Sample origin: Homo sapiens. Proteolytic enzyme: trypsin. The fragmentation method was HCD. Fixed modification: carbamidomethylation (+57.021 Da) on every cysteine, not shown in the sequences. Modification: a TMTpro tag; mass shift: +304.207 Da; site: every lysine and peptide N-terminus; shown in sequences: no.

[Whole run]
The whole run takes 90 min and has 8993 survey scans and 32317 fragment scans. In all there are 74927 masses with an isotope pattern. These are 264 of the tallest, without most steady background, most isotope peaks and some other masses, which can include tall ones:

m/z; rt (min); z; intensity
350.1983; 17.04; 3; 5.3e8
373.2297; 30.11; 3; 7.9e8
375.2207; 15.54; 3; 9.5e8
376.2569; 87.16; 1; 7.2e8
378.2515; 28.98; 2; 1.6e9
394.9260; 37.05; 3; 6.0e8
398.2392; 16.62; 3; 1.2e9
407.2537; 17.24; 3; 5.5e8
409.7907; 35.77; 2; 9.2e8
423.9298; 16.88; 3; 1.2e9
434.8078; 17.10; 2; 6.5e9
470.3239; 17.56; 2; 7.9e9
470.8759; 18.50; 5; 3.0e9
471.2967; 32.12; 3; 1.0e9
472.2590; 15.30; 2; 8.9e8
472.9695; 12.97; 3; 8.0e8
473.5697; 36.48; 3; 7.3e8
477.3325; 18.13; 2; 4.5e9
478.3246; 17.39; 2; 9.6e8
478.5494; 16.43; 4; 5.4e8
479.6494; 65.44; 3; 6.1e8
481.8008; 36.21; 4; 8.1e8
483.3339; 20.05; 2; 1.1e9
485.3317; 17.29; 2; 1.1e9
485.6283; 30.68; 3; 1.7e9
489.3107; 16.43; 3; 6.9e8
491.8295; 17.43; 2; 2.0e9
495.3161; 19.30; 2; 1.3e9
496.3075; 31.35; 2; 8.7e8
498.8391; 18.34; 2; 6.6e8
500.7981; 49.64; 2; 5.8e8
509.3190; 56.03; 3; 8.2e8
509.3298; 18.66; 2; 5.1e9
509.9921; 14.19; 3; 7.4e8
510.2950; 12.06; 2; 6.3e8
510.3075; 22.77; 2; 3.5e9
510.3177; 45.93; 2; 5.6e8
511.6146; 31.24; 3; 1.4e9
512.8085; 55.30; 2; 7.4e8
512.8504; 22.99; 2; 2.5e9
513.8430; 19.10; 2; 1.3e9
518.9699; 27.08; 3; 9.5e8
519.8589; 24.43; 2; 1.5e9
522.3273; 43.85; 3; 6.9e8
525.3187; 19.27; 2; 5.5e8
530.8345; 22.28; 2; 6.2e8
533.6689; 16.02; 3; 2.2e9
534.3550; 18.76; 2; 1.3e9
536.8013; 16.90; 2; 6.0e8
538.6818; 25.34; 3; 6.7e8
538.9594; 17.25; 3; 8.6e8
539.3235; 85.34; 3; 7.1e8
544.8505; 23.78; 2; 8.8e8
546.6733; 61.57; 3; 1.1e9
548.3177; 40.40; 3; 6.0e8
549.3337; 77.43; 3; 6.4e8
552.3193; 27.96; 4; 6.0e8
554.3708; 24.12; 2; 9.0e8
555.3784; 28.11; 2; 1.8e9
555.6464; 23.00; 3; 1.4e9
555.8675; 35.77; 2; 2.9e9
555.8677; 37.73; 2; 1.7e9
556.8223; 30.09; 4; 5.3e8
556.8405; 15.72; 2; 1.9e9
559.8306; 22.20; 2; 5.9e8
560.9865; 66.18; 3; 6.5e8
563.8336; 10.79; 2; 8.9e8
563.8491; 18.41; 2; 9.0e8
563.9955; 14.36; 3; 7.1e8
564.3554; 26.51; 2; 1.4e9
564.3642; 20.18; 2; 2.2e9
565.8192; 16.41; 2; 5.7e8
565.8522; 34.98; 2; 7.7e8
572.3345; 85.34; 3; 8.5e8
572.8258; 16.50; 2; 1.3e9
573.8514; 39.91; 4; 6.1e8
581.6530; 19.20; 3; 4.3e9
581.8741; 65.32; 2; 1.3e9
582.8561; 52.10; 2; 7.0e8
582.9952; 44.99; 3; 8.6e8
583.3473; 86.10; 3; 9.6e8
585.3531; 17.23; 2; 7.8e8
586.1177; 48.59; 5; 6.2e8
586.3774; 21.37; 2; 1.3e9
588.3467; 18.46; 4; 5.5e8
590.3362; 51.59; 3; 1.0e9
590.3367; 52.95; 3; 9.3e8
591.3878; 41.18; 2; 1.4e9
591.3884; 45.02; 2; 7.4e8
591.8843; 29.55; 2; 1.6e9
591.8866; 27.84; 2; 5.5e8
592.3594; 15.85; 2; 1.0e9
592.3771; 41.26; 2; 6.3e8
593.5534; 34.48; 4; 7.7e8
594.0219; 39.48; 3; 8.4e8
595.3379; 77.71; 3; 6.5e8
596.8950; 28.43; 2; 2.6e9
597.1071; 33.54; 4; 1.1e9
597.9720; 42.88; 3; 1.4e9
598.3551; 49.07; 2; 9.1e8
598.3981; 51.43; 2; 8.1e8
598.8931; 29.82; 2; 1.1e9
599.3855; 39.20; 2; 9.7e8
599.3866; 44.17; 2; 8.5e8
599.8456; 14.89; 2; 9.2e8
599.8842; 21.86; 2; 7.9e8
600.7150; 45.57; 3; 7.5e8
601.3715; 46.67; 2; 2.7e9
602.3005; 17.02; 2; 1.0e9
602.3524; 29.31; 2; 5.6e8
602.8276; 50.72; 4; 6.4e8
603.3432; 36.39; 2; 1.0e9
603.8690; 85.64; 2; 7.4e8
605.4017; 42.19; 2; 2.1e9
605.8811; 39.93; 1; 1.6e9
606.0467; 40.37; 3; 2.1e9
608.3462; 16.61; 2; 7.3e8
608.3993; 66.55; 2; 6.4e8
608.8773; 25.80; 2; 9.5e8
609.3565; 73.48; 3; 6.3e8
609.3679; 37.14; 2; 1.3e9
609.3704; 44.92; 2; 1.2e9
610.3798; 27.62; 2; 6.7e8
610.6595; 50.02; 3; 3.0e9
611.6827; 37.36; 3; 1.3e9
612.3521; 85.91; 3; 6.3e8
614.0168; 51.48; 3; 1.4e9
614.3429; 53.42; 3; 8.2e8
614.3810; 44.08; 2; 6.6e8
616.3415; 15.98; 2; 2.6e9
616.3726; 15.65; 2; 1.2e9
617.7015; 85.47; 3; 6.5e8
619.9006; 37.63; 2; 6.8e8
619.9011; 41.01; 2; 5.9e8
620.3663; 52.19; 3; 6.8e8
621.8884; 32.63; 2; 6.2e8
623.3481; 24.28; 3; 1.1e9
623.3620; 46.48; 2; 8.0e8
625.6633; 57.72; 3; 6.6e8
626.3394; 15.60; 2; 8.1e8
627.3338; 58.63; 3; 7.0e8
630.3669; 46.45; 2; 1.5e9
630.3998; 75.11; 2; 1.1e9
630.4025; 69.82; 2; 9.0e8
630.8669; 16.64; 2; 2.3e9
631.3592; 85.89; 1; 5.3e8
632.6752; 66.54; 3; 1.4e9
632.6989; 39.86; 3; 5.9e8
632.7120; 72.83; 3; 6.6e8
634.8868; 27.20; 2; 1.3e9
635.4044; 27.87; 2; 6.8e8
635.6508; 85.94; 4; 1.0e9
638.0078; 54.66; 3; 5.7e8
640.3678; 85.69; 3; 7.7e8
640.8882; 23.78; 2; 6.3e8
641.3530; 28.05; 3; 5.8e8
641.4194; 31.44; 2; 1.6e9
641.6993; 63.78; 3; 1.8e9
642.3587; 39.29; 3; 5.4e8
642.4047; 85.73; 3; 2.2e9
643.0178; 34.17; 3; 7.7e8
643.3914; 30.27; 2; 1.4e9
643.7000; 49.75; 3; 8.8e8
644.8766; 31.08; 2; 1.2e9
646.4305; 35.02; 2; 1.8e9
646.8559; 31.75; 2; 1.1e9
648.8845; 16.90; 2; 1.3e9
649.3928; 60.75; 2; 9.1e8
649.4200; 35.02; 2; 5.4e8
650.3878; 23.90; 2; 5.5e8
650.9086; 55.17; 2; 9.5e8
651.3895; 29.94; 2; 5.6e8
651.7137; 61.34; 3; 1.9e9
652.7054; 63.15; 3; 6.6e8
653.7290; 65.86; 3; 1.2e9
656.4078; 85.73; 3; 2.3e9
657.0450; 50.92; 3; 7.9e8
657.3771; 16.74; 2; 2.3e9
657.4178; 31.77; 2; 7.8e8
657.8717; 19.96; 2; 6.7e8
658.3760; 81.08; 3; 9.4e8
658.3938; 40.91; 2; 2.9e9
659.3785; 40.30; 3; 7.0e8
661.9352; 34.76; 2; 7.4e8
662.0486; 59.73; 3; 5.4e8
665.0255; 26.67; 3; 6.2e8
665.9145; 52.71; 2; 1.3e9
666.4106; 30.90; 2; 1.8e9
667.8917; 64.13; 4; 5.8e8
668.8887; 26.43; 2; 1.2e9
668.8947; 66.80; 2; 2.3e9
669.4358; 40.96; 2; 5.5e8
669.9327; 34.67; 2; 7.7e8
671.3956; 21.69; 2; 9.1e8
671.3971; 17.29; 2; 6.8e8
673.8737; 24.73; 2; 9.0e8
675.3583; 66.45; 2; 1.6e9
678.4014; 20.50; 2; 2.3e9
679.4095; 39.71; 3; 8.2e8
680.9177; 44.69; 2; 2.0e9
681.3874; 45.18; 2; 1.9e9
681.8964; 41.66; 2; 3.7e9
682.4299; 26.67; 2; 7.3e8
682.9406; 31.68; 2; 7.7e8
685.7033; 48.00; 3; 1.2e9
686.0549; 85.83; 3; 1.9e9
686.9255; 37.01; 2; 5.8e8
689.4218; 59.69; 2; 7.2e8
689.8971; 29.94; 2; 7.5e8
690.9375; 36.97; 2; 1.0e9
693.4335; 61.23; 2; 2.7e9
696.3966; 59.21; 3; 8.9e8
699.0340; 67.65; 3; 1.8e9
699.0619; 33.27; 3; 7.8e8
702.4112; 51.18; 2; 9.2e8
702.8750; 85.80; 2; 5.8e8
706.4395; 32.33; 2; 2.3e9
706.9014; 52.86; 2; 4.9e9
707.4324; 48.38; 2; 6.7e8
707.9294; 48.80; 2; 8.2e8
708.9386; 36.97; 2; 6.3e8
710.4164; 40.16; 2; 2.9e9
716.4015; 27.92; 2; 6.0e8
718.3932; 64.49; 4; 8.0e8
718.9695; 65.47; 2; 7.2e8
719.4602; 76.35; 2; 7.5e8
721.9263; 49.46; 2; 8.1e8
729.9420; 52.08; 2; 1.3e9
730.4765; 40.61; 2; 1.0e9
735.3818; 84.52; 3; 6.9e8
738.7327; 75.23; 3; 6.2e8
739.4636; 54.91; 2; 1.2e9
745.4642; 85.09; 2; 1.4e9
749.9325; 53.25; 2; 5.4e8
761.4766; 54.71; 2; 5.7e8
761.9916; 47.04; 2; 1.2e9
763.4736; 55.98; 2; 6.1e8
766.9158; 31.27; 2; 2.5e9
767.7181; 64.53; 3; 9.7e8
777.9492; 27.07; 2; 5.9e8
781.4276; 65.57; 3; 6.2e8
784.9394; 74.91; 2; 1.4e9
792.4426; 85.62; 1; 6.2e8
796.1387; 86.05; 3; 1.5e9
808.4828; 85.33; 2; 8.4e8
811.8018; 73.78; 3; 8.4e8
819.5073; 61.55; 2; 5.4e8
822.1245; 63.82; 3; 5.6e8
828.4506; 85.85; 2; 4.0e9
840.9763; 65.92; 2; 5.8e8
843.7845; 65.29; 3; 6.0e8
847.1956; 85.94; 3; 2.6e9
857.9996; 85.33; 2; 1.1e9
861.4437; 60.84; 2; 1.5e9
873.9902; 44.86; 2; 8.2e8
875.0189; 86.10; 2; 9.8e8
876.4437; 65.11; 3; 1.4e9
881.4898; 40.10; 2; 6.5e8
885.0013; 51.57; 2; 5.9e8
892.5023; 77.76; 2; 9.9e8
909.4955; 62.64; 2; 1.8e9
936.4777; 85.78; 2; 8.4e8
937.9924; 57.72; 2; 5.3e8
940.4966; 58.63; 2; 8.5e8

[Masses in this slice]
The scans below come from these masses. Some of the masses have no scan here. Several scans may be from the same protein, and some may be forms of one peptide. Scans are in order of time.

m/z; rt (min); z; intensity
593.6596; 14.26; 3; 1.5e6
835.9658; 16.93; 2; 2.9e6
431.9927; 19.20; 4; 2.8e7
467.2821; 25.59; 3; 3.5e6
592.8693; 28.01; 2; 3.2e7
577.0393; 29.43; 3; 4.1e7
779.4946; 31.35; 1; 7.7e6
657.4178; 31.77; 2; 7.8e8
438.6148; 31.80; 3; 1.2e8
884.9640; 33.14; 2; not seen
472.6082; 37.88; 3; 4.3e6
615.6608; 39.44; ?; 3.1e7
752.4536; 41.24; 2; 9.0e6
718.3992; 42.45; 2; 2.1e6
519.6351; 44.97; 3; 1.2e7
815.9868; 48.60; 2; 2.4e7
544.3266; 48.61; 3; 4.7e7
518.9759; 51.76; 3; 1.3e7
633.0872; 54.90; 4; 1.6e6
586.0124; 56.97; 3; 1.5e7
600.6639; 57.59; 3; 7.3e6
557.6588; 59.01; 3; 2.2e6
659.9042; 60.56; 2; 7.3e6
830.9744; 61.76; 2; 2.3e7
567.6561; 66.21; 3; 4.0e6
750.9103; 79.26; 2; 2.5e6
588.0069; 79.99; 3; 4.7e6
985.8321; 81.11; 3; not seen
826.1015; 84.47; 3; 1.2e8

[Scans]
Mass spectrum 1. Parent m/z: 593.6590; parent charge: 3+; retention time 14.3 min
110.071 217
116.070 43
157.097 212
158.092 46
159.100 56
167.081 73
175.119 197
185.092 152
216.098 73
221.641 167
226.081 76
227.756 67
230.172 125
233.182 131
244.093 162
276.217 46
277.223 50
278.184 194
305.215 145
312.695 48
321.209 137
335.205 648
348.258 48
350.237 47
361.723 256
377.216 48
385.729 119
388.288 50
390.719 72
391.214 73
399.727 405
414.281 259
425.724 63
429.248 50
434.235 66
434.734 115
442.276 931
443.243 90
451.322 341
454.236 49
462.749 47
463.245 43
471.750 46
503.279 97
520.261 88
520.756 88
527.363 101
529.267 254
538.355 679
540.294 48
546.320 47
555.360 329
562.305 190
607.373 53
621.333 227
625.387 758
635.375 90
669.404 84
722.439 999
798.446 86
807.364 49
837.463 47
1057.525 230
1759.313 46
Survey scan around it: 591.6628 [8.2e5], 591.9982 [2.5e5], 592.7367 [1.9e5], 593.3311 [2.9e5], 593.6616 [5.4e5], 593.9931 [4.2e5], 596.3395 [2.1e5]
Peak labels:
y1: 451.32
y2: 538.36
y3: 625.39
y4: 722.44
y4²⁺: 361.72
y5: 837.46
b1: 442.28
b1²⁺: 221.64
b2: 555.36
b2²⁺: 278.18
b3: 669.40
b3²⁺: 335.21
b4: 798.45
b4²⁺: 399.73
b5²⁺: 443.24
b6²⁺: 471.75
b7: 1057.53
b7²⁺: 529.27
y3-H2O: 607.37
b4-H2O²⁺: 390.72
b4-NH3²⁺: 391.21
b5-H2O²⁺: 434.24
b5-NH3²⁺: 434.73
b6-H2O²⁺: 462.75
b6-NH3²⁺: 463.25
b7-H2O²⁺: 520.26
b7-NH3²⁺: 520.76
a1: 414.28
a2: 527.36
int PS-CO: 157.10
int PS-H2O: 167.08
int PS: 185.09
int NE-CO: 216.10
int NE-H2O: 226.08
int NE: 244.09
imm H: 110.07
whole tag: 305.22
Leading candidate: HLNESGDPSSK
Confidence in the match: 99%
Protein: Protein SET (SET, Q01105) (or a close relative)

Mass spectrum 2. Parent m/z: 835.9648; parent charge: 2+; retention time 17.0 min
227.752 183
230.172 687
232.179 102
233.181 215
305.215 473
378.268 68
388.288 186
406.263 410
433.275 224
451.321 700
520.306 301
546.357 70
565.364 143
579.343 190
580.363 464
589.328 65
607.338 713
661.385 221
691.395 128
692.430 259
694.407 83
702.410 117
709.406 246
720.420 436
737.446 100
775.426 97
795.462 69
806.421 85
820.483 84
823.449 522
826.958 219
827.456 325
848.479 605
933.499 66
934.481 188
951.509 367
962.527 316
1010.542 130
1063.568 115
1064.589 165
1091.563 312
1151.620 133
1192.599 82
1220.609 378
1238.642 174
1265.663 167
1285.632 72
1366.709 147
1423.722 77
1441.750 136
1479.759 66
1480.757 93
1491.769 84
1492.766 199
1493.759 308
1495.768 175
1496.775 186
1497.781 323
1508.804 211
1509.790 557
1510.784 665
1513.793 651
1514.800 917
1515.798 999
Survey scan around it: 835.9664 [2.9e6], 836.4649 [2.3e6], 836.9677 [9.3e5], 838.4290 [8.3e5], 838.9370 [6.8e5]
Peak labels:
y1: 451.32
y2: 580.36
y3: 709.41
y4: 823.45
y5: 951.51
y6: 1064.59
y7: 1151.62
y8: 1265.66
b1: 406.26
b2: 520.31
b3: 607.34
b4: 720.42
b5: 848.48
b6: 962.53
b7: 1091.56
b8: 1220.61
y3-H2O: 691.40
y4-NH3: 806.42
y5-H2O: 933.50
y5-NH3: 934.48
b3-H2O: 589.33
b4-H2O: 702.41
a1: 378.27
a3: 579.34
a4: 692.43
a5: 820.48
a7: 1063.57
parent-H2O²⁺: 826.96
parent-NH3²⁺: 827.46
whole tag: 305.22
Leading candidate: TNSLQNEEK
Confidence in the match: 99%
Protein: Sperm surface protein Sp17 (SPA17, Q15506)

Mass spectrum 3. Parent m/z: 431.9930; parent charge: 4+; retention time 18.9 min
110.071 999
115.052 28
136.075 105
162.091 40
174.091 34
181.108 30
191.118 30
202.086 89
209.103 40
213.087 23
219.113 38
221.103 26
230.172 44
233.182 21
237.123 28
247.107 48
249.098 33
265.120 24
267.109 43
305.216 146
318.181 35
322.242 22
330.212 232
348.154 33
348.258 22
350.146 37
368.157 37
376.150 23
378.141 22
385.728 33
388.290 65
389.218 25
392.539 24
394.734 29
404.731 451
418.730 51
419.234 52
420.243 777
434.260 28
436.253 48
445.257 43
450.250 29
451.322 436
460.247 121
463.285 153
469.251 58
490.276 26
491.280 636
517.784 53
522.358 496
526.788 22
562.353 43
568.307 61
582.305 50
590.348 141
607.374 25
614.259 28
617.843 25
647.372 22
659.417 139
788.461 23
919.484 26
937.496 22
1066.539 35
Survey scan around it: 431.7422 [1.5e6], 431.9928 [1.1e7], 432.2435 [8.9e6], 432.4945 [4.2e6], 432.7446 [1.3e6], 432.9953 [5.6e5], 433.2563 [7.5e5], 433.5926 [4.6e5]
Peak labels:
y1: 451.32
y2: 522.36
y3: 659.42
y3²⁺: 330.21
y4: 788.46
y4²⁺: 394.73
y5²⁺: 445.26
y6²⁺: 526.79
y7²⁺: 568.31
y8²⁺: 617.84
b1: 420.24
b2: 491.28
b3: 590.35
b6: 937.50
b7: 1066.54
y4-H2O²⁺: 385.73
y5-H2O²⁺: 436.25
y6-H2O²⁺: 517.78
b6-H2O: 919.48
a2: 463.29
a3: 562.35
int HA-CO: 181.11
int HA: 209.10
int T[-18.0106]Y-CO: 219.11
int YT-CO: 237.12
int T[-18.0106]Y: 247.11
int EH-H2O: 249.10
int YT: 265.12
int EH: 267.11
int T[-18.0106]YT: 348.15
int TEH-H2O: 350.15
int TEH: 368.16
imm H: 110.07
imm Y: 136.08
whole tag: 305.22
Leading candidate: DAVT[-18.0106]YTEHAK
Confidence in the match: 55%
Competing matches: DAVTYT[-18.0106]EHAK (35%)
Protein: Histone H4 (H4C1, P62805)

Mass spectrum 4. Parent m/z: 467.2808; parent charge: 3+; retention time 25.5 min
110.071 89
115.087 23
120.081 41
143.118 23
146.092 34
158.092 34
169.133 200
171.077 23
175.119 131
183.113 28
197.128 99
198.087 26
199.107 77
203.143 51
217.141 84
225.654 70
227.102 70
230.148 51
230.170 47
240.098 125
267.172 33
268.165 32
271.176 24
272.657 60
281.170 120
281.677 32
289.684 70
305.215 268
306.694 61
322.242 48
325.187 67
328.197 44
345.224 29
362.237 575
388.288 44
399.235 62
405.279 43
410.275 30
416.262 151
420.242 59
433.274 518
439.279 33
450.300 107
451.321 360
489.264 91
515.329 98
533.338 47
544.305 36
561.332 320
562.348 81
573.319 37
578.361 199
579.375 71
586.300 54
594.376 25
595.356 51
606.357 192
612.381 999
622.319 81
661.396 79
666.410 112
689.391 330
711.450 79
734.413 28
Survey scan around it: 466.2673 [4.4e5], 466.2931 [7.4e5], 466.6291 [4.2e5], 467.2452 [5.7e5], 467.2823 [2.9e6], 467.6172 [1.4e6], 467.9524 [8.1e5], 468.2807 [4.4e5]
Peak labels:
y1: 175.12
y3: 345.22
y4: 416.26
y5: 515.33
y6: 612.38
y6²⁺: 306.69
y7: 711.45
b1: 433.27
b2: 561.33
b3: 689.39
y1-NH3: 158.09
y2-NH3: 271.18
y3-NH3: 328.20
y4-NH3: 399.24
y6-NH3: 595.36
b2-NH3: 544.31
a1: 405.28
a2: 533.34
a3: 661.40
int VP-CO: 169.13
int VP: 197.13
int PVA: 268.17
int QVP: 325.19
whole tag: 305.22
Leading candidate: QQQVPVAGIR
Confidence in the match: 99%
Protein: Mediator of RNA polymerase II transcription subunit 20 (MED20, Q9H944)

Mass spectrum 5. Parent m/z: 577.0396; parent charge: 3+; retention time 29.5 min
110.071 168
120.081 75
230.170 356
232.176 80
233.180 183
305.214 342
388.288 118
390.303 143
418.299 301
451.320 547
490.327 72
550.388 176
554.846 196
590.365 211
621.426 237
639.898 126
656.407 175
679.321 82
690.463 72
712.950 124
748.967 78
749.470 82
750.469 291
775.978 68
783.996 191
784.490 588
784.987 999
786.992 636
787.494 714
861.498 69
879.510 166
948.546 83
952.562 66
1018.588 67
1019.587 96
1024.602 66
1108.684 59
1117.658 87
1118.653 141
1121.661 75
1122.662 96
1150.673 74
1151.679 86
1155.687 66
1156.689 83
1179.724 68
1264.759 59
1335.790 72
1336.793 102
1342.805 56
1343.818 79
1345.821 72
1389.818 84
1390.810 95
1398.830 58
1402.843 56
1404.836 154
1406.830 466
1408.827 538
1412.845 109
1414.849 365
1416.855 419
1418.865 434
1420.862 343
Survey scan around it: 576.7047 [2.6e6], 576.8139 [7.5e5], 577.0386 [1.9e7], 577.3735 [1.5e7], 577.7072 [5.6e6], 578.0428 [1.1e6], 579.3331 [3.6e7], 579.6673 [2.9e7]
Peak labels:
y1: 451.32
y2: 550.39
y3: 621.43
y4: 750.47
y5: 879.51
y6²⁺: 656.41
b1: 418.30
b3²⁺: 490.33
b4: 1108.68
b4²⁺: 554.85
b5: 1179.72
b5²⁺: 590.37
b6²⁺: 639.90
y5-H2O: 861.50
a1: 390.30
whole tag: 305.21
Leading candidate: IKEEAVK
Confidence in the match: 99%
Protein: Ribosomal L1 domain-containing protein 1 (RSL1D1, O76021)

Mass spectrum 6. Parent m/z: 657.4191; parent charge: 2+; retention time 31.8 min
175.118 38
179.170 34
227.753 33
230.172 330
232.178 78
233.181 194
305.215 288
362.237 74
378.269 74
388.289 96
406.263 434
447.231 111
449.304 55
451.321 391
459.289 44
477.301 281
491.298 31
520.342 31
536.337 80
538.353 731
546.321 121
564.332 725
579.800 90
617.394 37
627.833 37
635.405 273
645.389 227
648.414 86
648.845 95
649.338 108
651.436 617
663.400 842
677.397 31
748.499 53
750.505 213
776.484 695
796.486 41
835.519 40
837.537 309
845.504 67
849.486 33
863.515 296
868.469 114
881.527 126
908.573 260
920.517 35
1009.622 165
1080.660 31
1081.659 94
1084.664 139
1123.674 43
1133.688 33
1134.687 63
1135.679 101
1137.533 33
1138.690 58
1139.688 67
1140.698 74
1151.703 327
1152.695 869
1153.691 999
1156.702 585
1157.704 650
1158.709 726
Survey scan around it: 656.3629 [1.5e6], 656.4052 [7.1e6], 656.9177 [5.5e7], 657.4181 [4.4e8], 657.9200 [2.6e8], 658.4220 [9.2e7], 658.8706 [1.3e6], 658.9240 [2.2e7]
Peak labels:
y1: 451.32
y2: 538.35
y3: 651.44
y4: 750.51
y5: 837.54
y6: 908.57
b1: 406.26
b2: 477.30
b3: 564.33
b4: 663.40
b5: 776.48
b6: 863.52
y2-H2O: 520.34
b2-H2O: 459.29
b3-H2O: 546.32
b4-H2O: 645.39
b6-H2O: 845.50
a1: 378.27
a2: 449.30
a3: 536.34
a4: 635.41
a6: 835.52
parent-H2O²⁺: 648.41
whole tag: 305.22
Leading candidate: TASVLSK
Confidence in the match: 99%
Protein: Ribosomal L1 domain-containing protein 1 (RSL1D1, O76021)

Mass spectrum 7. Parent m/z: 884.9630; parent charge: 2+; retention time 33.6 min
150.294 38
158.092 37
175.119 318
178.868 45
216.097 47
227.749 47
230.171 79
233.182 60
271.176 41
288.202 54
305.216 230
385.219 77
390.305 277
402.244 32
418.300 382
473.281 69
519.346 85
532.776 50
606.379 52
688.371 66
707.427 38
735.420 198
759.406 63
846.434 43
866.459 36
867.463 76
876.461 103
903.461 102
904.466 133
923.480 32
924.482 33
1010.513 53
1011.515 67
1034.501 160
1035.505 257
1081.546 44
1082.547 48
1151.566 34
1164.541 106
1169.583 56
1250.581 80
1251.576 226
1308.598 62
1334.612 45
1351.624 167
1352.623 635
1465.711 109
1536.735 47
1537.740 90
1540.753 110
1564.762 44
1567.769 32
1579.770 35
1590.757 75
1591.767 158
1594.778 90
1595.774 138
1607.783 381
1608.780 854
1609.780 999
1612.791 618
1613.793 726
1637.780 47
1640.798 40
Peak labels:
y1: 175.12
y2: 288.20
y3: 402.24
y4: 473.28
y6: 688.37
y7: 759.41
y8: 846.43
y9: 903.46
y10: 1034.50
y12: 1250.58
y13: 1351.62
b1: 418.30
b2: 519.35
b3: 606.38
b4: 735.42
b5: 866.46
b6: 923.48
b7: 1010.51
b8: 1081.55
y1-NH3: 158.09
y2-NH3: 271.18
y3-NH3: 385.22
y13-NH3: 1334.61
a1: 390.31
a4: 707.43
int GSA: 216.10
whole tag: 305.22
b6 iso1: 924.48
b7 iso1: 1011.52
b8 iso1: 1082.55
Leading candidate: ITSEMGSASQANIR
Confidence in the match: 99%
Protein: HEAT repeat-containing protein 1 (HEATR1, Q9H583)

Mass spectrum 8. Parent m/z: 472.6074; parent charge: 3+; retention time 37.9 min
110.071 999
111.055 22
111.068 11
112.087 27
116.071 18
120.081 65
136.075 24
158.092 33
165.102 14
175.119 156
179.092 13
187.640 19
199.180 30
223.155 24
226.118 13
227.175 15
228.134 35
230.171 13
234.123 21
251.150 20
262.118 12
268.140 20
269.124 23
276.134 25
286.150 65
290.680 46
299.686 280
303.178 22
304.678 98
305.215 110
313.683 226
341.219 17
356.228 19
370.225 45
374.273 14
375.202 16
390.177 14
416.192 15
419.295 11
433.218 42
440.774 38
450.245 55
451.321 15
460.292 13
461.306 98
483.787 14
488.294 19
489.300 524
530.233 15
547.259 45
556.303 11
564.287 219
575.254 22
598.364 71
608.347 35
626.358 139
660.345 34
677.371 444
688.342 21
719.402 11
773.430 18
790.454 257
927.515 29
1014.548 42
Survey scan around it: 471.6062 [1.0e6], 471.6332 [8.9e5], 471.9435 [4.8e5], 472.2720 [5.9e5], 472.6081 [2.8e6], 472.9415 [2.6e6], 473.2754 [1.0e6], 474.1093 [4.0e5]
Peak labels:
y1: 175.12
y2: 303.18
y3: 450.25
y4: 564.29
y5: 677.37
y6: 790.45
y7: 927.52
y8: 1014.55
b2: 489.30
b3: 626.36
b3²⁺: 313.68
b4²⁺: 370.23
b6²⁺: 483.79
y1-NH3: 158.09
y2-NH3: 286.15
y3-NH3: 433.22
y4-NH3: 547.26
y5-NH3: 660.35
y6-NH3: 773.43
b3-H2O: 608.35
b3-H2O²⁺: 304.68
a1: 374.27
a2: 461.31
a3: 598.36
int LL-CO: 199.18
int HL-CO: 223.16
int LL: 227.18
int LN: 228.13
int NF-CO: 234.12
int HL: 251.15
int NF: 262.12
int FQ: 276.13
int LLN: 341.22
int LNF: 375.20
int NFQ: 390.18
imm H: 110.07
imm R-NH3: 112.09
imm F: 120.08
whole tag: 305.22
Leading candidate: PSHLLNFQR
Confidence in the match: 99%
Protein: Cingulin-like protein 1 (CGNL1, Q0VF96)

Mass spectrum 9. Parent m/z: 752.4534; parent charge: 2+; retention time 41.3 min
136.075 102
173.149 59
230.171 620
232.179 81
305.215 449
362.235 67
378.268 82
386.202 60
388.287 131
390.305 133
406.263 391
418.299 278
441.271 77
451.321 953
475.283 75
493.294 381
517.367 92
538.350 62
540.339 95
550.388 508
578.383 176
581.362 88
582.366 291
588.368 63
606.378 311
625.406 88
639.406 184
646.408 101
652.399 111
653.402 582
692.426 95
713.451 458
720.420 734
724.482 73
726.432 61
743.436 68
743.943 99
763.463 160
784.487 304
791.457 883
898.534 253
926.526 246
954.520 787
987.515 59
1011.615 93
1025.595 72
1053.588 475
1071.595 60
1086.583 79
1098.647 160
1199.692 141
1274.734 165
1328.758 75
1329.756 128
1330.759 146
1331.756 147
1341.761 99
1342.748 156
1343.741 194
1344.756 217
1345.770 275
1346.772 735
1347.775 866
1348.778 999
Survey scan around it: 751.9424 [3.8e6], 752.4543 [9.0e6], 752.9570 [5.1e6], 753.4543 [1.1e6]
Peak labels:
y1: 451.32
y2: 550.39
y3: 713.45
y4: 784.49
y5: 898.53
y6: 1011.62
y7: 1098.65
b1: 406.26
b2: 493.29
b3: 606.38
b4: 720.42
b5: 791.46
b6: 954.52
b7: 1053.59
b2-H2O: 475.28
b3-H2O: 588.37
a1: 378.27
a3: 578.38
a4: 692.43
a5: 763.46
a6: 926.53
a7: 1025.60
parent-NH3²⁺: 743.94
int SLNA: 386.20
imm Y: 136.08
whole tag: 305.22
Leading candidate: TSLNAYVK
Confidence in the match: 99%
Protein: tRNA (guanosine(18)-2'-O)-methyltransferase TARBP1 (TARBP1, Q13395)

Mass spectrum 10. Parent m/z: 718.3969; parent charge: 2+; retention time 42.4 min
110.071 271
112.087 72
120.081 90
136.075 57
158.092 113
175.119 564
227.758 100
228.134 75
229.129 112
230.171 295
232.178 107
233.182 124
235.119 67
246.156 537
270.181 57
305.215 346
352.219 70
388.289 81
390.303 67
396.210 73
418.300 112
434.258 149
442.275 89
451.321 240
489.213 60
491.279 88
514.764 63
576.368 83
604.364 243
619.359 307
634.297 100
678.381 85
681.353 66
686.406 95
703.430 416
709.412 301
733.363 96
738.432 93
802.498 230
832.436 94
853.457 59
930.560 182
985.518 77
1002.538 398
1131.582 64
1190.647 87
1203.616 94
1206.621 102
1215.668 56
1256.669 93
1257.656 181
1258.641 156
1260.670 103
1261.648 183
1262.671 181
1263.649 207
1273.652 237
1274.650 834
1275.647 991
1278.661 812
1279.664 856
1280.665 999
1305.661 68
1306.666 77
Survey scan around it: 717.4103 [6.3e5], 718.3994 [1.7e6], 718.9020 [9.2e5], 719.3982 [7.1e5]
Peak labels:
y1: 175.12
y2: 246.16
y5: 634.30
y6: 733.36
y7: 832.44
y9: 1002.54
b1: 434.26
b2: 491.28
b3: 604.36
b4: 703.43
b5: 802.50
b6: 930.56
b8: 1190.65
y1-NH3: 158.09
y2-NH3: 229.13
y4-NH3: 489.21
y9-NH3: 985.52
a3: 576.37
int GLV: 270.18
imm R-NH3: 112.09
whole tag: 305.22
Leading candidate: EGLVVQMEAR
Confidence in the match: 99%
Protein: Cingulin-like protein 1 (CGNL1, Q0VF96)

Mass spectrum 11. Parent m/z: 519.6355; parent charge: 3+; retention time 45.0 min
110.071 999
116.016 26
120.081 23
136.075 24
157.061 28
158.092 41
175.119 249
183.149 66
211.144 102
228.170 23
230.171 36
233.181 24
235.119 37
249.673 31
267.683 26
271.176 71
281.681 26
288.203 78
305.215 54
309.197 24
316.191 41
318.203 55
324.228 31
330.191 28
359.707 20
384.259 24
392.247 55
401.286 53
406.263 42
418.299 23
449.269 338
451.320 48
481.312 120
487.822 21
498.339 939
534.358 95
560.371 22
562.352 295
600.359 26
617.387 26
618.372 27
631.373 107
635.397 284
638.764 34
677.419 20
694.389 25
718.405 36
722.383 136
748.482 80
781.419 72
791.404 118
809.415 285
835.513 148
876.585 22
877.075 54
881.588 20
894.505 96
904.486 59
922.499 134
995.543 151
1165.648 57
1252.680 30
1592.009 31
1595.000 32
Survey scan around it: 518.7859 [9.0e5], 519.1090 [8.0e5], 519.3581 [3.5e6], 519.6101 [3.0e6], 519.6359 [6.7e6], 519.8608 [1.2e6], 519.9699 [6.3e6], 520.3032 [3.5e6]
Peak labels:
y1: 175.12
y2: 288.20
y3: 401.29
y4: 498.34
y4²⁺: 249.67
y5: 635.40
y5²⁺: 318.20
y6: 748.48
y7: 835.51
y8: 995.54
y10: 1165.65
b1: 392.25
b2: 449.27
b3: 562.35
b4: 722.38
b5: 809.42
b6: 922.50
y1-NH3: 158.09
y2-NH3: 271.18
y3-NH3: 384.26
y4-NH3: 481.31
y5-NH3: 618.37
b5-H2O: 791.40
b6-H2O: 904.49
a3: 534.36
a4: 694.39
a5: 781.42
a6: 894.51
int PL-CO: 183.15
int PL: 211.14
int HP: 235.12
int PLL: 324.23
imm H: 110.07
whole tag: 305.22
Leading candidate: SGICSLHPLLR
Confidence in the match: 99%
Protein: HEAT repeat-containing protein 1 (HEATR1, Q9H583)

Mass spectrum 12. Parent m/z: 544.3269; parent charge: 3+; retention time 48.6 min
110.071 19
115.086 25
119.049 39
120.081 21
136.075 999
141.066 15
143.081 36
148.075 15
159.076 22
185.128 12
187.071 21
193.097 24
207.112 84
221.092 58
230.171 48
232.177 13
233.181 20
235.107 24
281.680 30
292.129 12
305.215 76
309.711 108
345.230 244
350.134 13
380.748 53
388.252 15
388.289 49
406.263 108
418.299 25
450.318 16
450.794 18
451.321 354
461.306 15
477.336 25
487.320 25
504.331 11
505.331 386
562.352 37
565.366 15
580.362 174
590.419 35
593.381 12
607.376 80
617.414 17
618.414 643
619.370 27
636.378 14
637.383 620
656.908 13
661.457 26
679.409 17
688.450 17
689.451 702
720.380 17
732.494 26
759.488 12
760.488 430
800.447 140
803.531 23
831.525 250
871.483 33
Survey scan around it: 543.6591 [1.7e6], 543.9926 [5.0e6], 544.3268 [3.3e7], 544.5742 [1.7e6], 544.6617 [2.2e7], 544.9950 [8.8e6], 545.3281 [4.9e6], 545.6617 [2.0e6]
Peak labels:
y1: 451.32
y2: 580.36
y3: 637.38
y4: 800.45
y5: 871.48
b1: 406.26
b2: 505.33
b3: 618.41
b4: 689.45
b5: 760.49
b6: 831.53
y2-H2O: 562.35
y2-H2O²⁺: 281.68
y3-H2O: 619.37
b2-H2O: 487.32
a2: 477.34
a3: 590.42
a4: 661.46
a5: 732.49
a6: 803.53
int AA-CO: 115.09
int AA: 143.08
int GE-CO: 159.08
int LA: 185.13
int GE: 187.07
int YG-CO: 193.10
int AY-CO: 207.11
int YG: 221.09
int AY: 235.11
int AYG: 292.13
int YGE: 350.13
imm Y: 136.08
whole tag: 305.22
Leading candidate: TVLAAAYGEK
Confidence in the match: 99%
Protein: HEAT repeat-containing protein 1 (HEATR1, Q9H583)

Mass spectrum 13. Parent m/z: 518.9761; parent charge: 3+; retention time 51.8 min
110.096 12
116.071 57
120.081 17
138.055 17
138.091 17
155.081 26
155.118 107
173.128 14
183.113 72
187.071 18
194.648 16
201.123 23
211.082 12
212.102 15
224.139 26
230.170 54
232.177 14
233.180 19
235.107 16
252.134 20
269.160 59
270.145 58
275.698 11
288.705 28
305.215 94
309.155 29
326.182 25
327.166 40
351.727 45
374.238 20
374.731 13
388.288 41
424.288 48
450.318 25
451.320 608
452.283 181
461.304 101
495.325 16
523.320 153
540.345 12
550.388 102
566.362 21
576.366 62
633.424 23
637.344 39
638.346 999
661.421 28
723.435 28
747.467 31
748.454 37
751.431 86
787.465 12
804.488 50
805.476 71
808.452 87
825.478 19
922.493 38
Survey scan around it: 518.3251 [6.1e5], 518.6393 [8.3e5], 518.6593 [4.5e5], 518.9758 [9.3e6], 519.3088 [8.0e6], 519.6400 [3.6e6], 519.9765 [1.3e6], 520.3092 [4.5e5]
Peak labels:
y1: 451.32
y2: 550.39
y2²⁺: 275.70
y3: 633.42
y4: 747.47
y4²⁺: 374.24
y5: 804.49
b1: 452.28
b2: 523.32
b3: 638.35
b4: 751.43
b5: 808.45
b6: 922.49
y5-NH3: 787.47
a1: 424.29
a2: 495.33
a4: 723.44
int T[-18.0106]V-CO: 155.12
int T[-18.0106]V: 183.11
int AD: 187.07
imm F: 120.08
whole tag: 305.22
Leading candidate: FADIGNT[-18.0106]VK
Confidence in the match: 90%
Protein: Uridine 5'-monophosphate synthase (UMPS, P11172)

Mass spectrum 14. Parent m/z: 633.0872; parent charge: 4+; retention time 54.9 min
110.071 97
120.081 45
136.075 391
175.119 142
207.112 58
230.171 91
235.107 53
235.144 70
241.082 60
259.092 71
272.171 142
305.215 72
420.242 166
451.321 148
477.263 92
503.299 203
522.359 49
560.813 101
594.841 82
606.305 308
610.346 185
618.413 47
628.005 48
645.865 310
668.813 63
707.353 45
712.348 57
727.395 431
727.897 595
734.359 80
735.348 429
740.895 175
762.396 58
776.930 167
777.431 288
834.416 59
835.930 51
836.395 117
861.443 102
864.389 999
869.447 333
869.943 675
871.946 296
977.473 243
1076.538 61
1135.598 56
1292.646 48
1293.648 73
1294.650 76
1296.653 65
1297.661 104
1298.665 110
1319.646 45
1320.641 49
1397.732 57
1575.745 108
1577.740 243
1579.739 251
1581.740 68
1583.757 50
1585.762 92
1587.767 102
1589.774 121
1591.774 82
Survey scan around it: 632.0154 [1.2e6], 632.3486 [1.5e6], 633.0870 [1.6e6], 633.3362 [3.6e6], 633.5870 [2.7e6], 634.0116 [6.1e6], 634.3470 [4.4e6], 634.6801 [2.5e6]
Peak labels:
y1: 175.12
y5²⁺: 503.30
y6²⁺: 560.81
y7²⁺: 610.35
y8²⁺: 645.87
y9²⁺: 727.40
y10²⁺: 776.93
b1: 420.24
b2: 477.26
b3: 606.31
b4: 735.35
b5: 864.39
b6: 977.47
b7: 1076.54
a4: 707.35
a5: 836.40
int YA-CO: 207.11
int YA: 235.11
int EE-H2O: 241.08
int EE: 259.09
imm H: 110.07
imm F: 120.08
imm Y: 136.08
whole tag: 305.22
y9²⁺ iso1: 727.90
y10²⁺ iso1: 777.43
Leading candidate: DGEEEIVYAVDFNHKR
Confidence in the match: 99%
Protein: Cleavage and polyadenylation specificity factor subunit 2 (CPSF2, Q9P2I0)

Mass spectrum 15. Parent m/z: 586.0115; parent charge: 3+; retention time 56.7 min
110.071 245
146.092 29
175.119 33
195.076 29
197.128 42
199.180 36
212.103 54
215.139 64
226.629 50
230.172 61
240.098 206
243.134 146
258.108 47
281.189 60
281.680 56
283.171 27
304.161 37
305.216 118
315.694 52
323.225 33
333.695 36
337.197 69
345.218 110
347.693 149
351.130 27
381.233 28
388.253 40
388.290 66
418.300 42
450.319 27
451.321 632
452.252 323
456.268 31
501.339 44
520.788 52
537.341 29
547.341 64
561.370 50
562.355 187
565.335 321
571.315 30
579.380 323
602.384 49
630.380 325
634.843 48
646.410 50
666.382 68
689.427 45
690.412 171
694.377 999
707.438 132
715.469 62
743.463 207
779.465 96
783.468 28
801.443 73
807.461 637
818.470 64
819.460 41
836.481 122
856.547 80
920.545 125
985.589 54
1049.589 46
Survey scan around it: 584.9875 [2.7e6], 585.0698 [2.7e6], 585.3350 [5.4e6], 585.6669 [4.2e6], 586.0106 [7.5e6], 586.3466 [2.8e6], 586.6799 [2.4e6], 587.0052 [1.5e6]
Peak labels:
y1: 451.32
y2: 579.38
y3: 707.44
y4: 836.48
b1: 452.25
b2: 565.34
b3: 694.38
b4: 807.46
b5: 920.55
b6: 1049.59
y2-H2O: 561.37
y2-NH3: 562.36
y2-NH3²⁺: 281.68
y3-H2O: 689.43
y3-NH3: 690.41
y4-H2O: 818.47
y4-NH3: 819.46
b2-CH4SO: 501.34
b3-CH4SO: 630.38
b4-CH4SO: 743.46
b5-CH4SO: 856.55
b6-CH4SO: 985.59
a2: 537.34
a3: 666.38
a4: 779.47
int LE-CO: 215.14
int EQ-H2O: 240.10
int LE: 243.13
int EQ: 258.11
whole tag: 305.22
Leading candidate: M[+15.9949]LEILEQQK
Confidence in the match: 99%
Protein: Uridine 5'-monophosphate synthase (UMPS, P11172)

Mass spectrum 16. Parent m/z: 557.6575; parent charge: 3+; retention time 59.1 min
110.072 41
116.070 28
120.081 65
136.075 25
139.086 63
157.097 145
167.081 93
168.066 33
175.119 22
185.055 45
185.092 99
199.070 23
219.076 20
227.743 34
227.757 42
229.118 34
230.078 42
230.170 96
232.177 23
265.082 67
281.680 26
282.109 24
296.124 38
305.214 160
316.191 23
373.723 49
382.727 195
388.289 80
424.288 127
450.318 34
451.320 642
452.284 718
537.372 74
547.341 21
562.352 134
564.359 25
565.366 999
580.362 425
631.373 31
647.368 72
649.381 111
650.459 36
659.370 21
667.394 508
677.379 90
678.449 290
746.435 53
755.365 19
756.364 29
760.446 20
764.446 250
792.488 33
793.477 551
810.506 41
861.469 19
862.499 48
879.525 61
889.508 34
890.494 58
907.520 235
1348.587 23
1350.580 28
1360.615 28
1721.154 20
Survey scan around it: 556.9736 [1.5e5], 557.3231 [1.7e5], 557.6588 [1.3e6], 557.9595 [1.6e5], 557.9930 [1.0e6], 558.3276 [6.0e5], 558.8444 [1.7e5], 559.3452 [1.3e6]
Peak labels:
y1: 451.32
y2: 580.36
y3: 667.39
y4: 764.45
y4²⁺: 382.73
b1: 452.28
b2: 565.37
b3: 678.45
b4: 793.48
b5: 907.52
y2-H2O: 562.35
y2-H2O²⁺: 281.68
y3-H2O: 649.38
y4-H2O: 746.44
y4-H2O²⁺: 373.72
y5-NH3: 861.47
b5-H2O: 889.51
b5-NH3: 890.49
a1: 424.29
a2: 537.37
a3: 650.46
a5: 879.53
int PS-CO: 157.10
int PS-H2O: 167.08
int PS: 185.09
int ID: 229.12
int DN: 230.08
imm F: 120.08
whole tag: 305.21
Leading candidate: FLIDNPSEK
Confidence in the match: 99%
Protein: Cleavage and polyadenylation specificity factor subunit 2 (CPSF2, Q9P2I0)

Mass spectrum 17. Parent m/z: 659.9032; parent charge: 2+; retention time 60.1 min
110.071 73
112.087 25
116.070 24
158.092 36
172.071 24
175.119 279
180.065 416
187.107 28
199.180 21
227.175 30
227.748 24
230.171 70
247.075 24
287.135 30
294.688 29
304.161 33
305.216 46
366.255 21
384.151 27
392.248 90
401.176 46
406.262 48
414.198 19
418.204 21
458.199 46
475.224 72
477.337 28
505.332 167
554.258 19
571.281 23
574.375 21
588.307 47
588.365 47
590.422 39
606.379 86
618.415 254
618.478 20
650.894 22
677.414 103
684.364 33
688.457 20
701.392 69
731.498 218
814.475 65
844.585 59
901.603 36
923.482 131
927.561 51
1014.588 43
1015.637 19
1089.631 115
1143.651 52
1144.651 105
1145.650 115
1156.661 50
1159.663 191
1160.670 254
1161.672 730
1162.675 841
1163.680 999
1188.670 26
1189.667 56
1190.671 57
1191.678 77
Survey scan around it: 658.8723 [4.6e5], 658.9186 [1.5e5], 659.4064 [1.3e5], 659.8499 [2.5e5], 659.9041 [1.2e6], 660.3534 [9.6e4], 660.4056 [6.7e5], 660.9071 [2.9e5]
Peak labels:
y1: 175.12
y2: 304.16
y3: 418.20
y4: 475.22
y5: 588.31
y6: 701.39
y7: 814.48
y8: 927.56
b1: 392.25
b2: 505.33
b3: 618.42
b4: 731.50
b5: 844.59
b6: 901.60
b7: 1015.64
y1-NH3: 158.09
y2-NH3: 287.14
y3-NH3: 401.18
y4-NH3: 458.20
y5-NH3: 571.28
y6-NH3: 684.36
a2: 477.34
a3: 590.42
parent-H2O²⁺: 650.89
int LGNE: 414.20
imm R-NH3: 112.09
whole tag: 305.22
Leading candidate: SLLLLGNER
Confidence in the match: 99%
Protein: tRNA (guanosine(18)-2'-O)-methyltransferase TARBP1 (TARBP1, Q13395)

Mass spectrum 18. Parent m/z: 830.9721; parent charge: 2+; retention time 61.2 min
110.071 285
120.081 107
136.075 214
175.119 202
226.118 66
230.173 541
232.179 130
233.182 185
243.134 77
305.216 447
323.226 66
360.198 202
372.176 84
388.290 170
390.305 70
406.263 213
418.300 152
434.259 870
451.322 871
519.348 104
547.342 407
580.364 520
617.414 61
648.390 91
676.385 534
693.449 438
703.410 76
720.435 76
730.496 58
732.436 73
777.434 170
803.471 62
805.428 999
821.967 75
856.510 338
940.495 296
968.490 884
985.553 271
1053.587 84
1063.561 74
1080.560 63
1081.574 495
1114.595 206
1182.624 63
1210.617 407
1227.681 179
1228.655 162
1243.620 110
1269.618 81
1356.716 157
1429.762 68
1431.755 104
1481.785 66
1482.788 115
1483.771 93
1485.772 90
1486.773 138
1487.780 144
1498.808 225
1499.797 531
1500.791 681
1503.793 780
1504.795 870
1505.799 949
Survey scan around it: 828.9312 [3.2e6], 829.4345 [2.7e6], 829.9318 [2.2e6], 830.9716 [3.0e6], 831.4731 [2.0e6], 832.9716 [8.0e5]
Peak labels:
y1: 451.32
y2: 580.36
y3: 693.45
y4: 856.51
y5: 985.55
y6: 1114.60
y7: 1227.68
b1: 434.26
b2: 547.34
b3: 676.39
b4: 805.43
b5: 968.49
b6: 1081.57
b7: 1210.62
b6-H2O: 1063.56
a1: 406.26
a2: 519.35
a3: 648.39
a4: 777.43
a5: 940.50
a6: 1053.59
a7: 1182.62
parent-H2O²⁺: 821.97
int LE: 243.13
int LEE: 372.18
imm Y: 136.08
whole tag: 305.22
Leading candidate: ELEEYLEK
Confidence in the match: 99%
Protein: Cleavage and polyadenylation specificity factor subunit 2 (CPSF2, Q9P2I0)

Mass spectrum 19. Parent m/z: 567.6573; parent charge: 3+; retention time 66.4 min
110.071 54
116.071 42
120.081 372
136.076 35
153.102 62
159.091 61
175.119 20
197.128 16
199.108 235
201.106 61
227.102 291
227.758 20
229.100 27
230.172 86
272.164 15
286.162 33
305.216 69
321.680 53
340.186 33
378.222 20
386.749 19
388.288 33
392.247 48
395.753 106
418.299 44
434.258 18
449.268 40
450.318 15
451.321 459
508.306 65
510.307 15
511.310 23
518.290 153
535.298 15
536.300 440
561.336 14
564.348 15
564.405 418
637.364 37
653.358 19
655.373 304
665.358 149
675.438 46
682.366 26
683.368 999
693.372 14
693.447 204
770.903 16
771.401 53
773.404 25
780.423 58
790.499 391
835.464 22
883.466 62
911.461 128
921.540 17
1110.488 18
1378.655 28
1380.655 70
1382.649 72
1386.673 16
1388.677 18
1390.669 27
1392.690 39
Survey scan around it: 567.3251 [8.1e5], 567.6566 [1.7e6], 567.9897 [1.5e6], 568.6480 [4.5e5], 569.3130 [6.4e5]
Peak labels:
y1: 451.32
y2: 564.41
y3: 693.45
y4: 790.50
y4²⁺: 395.75
y5: 921.54
b1: 392.25
b2: 449.27
b3: 536.30
b4: 683.37
b5: 780.42
b6: 911.46
y3-H2O: 675.44
y4-H2O²⁺: 386.75
b3-H2O: 518.29
b4-H2O: 665.36
a3: 508.31
a4: 655.37
a6: 883.47
int PE-CO: 199.11
int PM-CO: 201.11
int PE: 227.10
int PM: 229.10
int PEL: 340.19
imm F: 120.08
whole tag: 305.22
Leading candidate: SGSFPMPELK
Confidence in the match: 99%
Protein: Integrin alpha-1 (ITGA1, P56199)

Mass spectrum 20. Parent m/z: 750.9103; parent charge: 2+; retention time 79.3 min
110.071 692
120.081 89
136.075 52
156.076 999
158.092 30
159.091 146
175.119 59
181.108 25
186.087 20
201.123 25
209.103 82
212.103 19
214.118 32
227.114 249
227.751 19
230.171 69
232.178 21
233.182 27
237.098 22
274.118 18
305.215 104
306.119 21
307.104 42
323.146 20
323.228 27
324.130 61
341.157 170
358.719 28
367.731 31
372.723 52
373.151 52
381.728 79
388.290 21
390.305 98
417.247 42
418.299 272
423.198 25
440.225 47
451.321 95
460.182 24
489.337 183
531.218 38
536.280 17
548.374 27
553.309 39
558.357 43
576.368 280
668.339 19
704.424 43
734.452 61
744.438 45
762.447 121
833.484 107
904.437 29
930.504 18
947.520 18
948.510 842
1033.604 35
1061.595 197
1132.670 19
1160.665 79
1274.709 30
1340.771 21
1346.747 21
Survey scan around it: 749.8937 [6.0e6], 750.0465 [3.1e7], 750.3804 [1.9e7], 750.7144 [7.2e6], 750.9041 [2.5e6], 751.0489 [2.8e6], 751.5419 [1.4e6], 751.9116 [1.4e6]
Peak labels:
y1: 156.08
y2: 227.11
y3: 341.16
y4: 440.23
y5: 553.31
y6: 668.34
b1: 418.30
b2: 489.34
b3: 576.37
b4: 762.45
b5: 833.48
b6: 948.51
b7: 1061.60
b8: 1160.67
b9: 1274.71
y2-H2O: 209.10
y3-H2O: 323.15
y3-NH3: 324.13
y4-NH3: 423.20
y5-NH3: 536.28
b3-H2O: 558.36
b4-H2O: 744.44
b6-H2O: 930.50
a1: 390.31
a3: 548.37
a4: 734.45
a7: 1033.60
a8: 1132.67
int NA-CO: 158.09
int NA: 186.09
int VN: 214.12
int SW: 274.12
int WAD: 373.15
int SWAD: 460.18
imm H: 110.07
imm W: 159.09
whole tag: 305.22
Leading candidate: IASWADLVNAH
Confidence in the match: 99%
Protein: Uridine 5'-monophosphate synthase (UMPS, P11172)

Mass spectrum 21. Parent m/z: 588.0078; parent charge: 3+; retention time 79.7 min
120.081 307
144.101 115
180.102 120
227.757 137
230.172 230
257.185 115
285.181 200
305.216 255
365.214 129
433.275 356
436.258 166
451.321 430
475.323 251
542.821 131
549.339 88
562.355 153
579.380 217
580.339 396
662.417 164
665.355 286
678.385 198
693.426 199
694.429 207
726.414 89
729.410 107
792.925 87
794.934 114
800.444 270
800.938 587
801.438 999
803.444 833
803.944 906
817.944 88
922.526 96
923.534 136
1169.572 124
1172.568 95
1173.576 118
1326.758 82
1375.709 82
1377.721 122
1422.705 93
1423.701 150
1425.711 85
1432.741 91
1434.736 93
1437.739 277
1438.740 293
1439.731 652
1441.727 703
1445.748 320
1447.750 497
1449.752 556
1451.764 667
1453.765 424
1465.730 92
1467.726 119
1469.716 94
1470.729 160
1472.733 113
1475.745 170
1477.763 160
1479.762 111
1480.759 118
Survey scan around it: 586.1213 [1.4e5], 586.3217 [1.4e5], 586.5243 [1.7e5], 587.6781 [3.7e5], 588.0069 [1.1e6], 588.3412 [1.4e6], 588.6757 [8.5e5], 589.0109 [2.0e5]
Peak labels: none made
Leading candidate: no peptide assigned

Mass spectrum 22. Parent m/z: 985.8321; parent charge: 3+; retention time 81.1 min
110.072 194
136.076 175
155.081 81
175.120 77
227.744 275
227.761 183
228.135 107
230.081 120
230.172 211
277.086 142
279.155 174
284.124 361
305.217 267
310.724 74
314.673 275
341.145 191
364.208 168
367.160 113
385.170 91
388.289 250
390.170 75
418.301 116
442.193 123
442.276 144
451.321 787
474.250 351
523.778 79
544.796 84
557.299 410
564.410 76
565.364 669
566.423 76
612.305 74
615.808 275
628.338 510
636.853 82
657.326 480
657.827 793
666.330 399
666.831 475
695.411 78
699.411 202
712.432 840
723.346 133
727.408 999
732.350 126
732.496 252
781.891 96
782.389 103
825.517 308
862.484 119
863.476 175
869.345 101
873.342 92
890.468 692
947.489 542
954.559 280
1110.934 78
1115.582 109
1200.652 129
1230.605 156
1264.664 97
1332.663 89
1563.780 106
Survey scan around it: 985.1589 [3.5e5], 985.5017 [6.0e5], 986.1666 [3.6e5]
Peak labels:
y1: 451.32
y2: 565.36
y3: 712.43
y4: 825.52
y5: 954.56
y7: 1264.66
b1: 442.28
b2: 557.30
b2²⁺: 279.16
b3: 628.34
b3²⁺: 314.67
b4: 727.41
b4²⁺: 364.21
b5: 890.47
b6: 947.49
b6²⁺: 474.25
b8: 1115.58
b9: 1230.61
b9²⁺: 615.81
b10²⁺: 666.33
y3-NH3: 695.41
b10-H2O²⁺: 657.33
a4: 699.41
int GP: 155.08
int VQ: 228.14
int M[+15.9949]E: 277.09
int PAD: 284.12
int GPAD: 341.15
int PADT: 385.17
int M[+15.9949]EL: 390.17
imm H: 110.07
imm Y: 136.08
whole tag: 305.22
b10-H2O²⁺ iso1: 657.83
b10²⁺ iso1: 666.83
Leading candidate: HDAVYGPADTMVQYM[+15.9949]ELFNK at M+2
Confidence in the match: 90%
Competing matches: HDAVYGPADTM[+15.9949]VQYMELFNK at M+2 (5%)
Protein: Mediator of RNA polymerase II transcription subunit 20 (MED20, Q9H944)

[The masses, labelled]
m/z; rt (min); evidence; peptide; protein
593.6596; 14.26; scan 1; HLNESGDPSSK; SET (or a close relative)
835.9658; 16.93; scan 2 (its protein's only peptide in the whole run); TNSLQNEEK; SPA17 (rests on one peptide)
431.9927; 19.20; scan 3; DAVT[-18.0106]YTEHAK (site uncertain); H4C1
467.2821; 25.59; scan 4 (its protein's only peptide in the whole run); QQQVPVAGIR; MED20 (rests on one peptide)
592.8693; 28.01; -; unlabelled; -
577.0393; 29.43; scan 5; IKEEAVK; RSL1D1
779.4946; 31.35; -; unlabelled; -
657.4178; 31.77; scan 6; TASVLSK; RSL1D1
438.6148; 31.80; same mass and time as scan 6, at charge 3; TASVLSK; RSL1D1
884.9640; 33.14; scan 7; ITSEMGSASQANIR; HEATR1
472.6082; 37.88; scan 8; PSHLLNFQR; CGNL1
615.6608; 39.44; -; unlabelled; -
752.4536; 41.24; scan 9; TSLNAYVK; TARBP1
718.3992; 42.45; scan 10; EGLVVQMEAR; CGNL1
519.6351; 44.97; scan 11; SGICSLHPLLR; HEATR1
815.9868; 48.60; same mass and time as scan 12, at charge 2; TVLAAAYGEK; HEATR1
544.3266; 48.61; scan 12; TVLAAAYGEK; HEATR1
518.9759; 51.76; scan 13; FADIGNT[-18.0106]VK; UMPS
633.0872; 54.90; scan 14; DGEEEIVYAVDFNHKR; CPSF2
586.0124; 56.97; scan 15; M[+15.9949]LEILEQQK; UMPS
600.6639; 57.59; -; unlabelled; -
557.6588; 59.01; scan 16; FLIDNPSEK; CPSF2
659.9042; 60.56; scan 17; SLLLLGNER; TARBP1
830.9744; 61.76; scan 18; ELEEYLEK; CPSF2
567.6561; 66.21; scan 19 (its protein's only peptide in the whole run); SGSFPMPELK; ITGA1 (rests on one peptide)
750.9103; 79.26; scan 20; IASWADLVNAH; UMPS
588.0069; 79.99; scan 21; unlabelled; -
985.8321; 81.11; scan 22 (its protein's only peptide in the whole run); HDAVYGPADTMVQYM[+15.9949]ELFNK at M+2 (site uncertain); MED20 (rests on one peptide)
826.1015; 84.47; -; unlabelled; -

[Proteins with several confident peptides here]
- Scans 4 and 22: 2 peptides of Mediator of RNA polymerase II transcription subunit 20 (MED20, Q9H944). These scans cover residues 180-199 and 203-212 of its 212 residues.
- Scans 5 and 6: 2 peptides of Ribosomal L1 domain-containing protein 1 (RSL1D1, O76021). These scans cover residues 312-318 and 434-440 of its 490 residues.
- Scans 7, 11 and 12: 3 peptides of HEAT repeat-containing protein 1 (HEATR1, Q9H583). These scans cover residues 628-638, 1427-1436 and 1792-1805 of its 2144 residues.
- Scans 8 and 10: 2 peptides of Cingulin-like protein 1 (CGNL1, Q0VF96). These scans cover residues 139-147 and 1145-1154 of its 1302 residues.
- Scans 9 and 17: 2 peptides of tRNA (guanosine(18)-2'-O)-methyltransferase TARBP1 (TARBP1, Q13395). These scans cover residues 600-607 and 1561-1569 of its 1621 residues.
- Scans 13, 15 and 20: 3 peptides of Uridine 5'-monophosphate synthase (UMPS, P11172). These scans cover residues 179-187, 315-323 and 333-343 of its 480 residues.
- Scans 14, 16 and 18: 3 peptides of Cleavage and polyadenylation specificity factor subunit 2 (CPSF2, Q9P2I0). These scans cover residues 165-180, 367-375 and 391-398 of its 782 residues.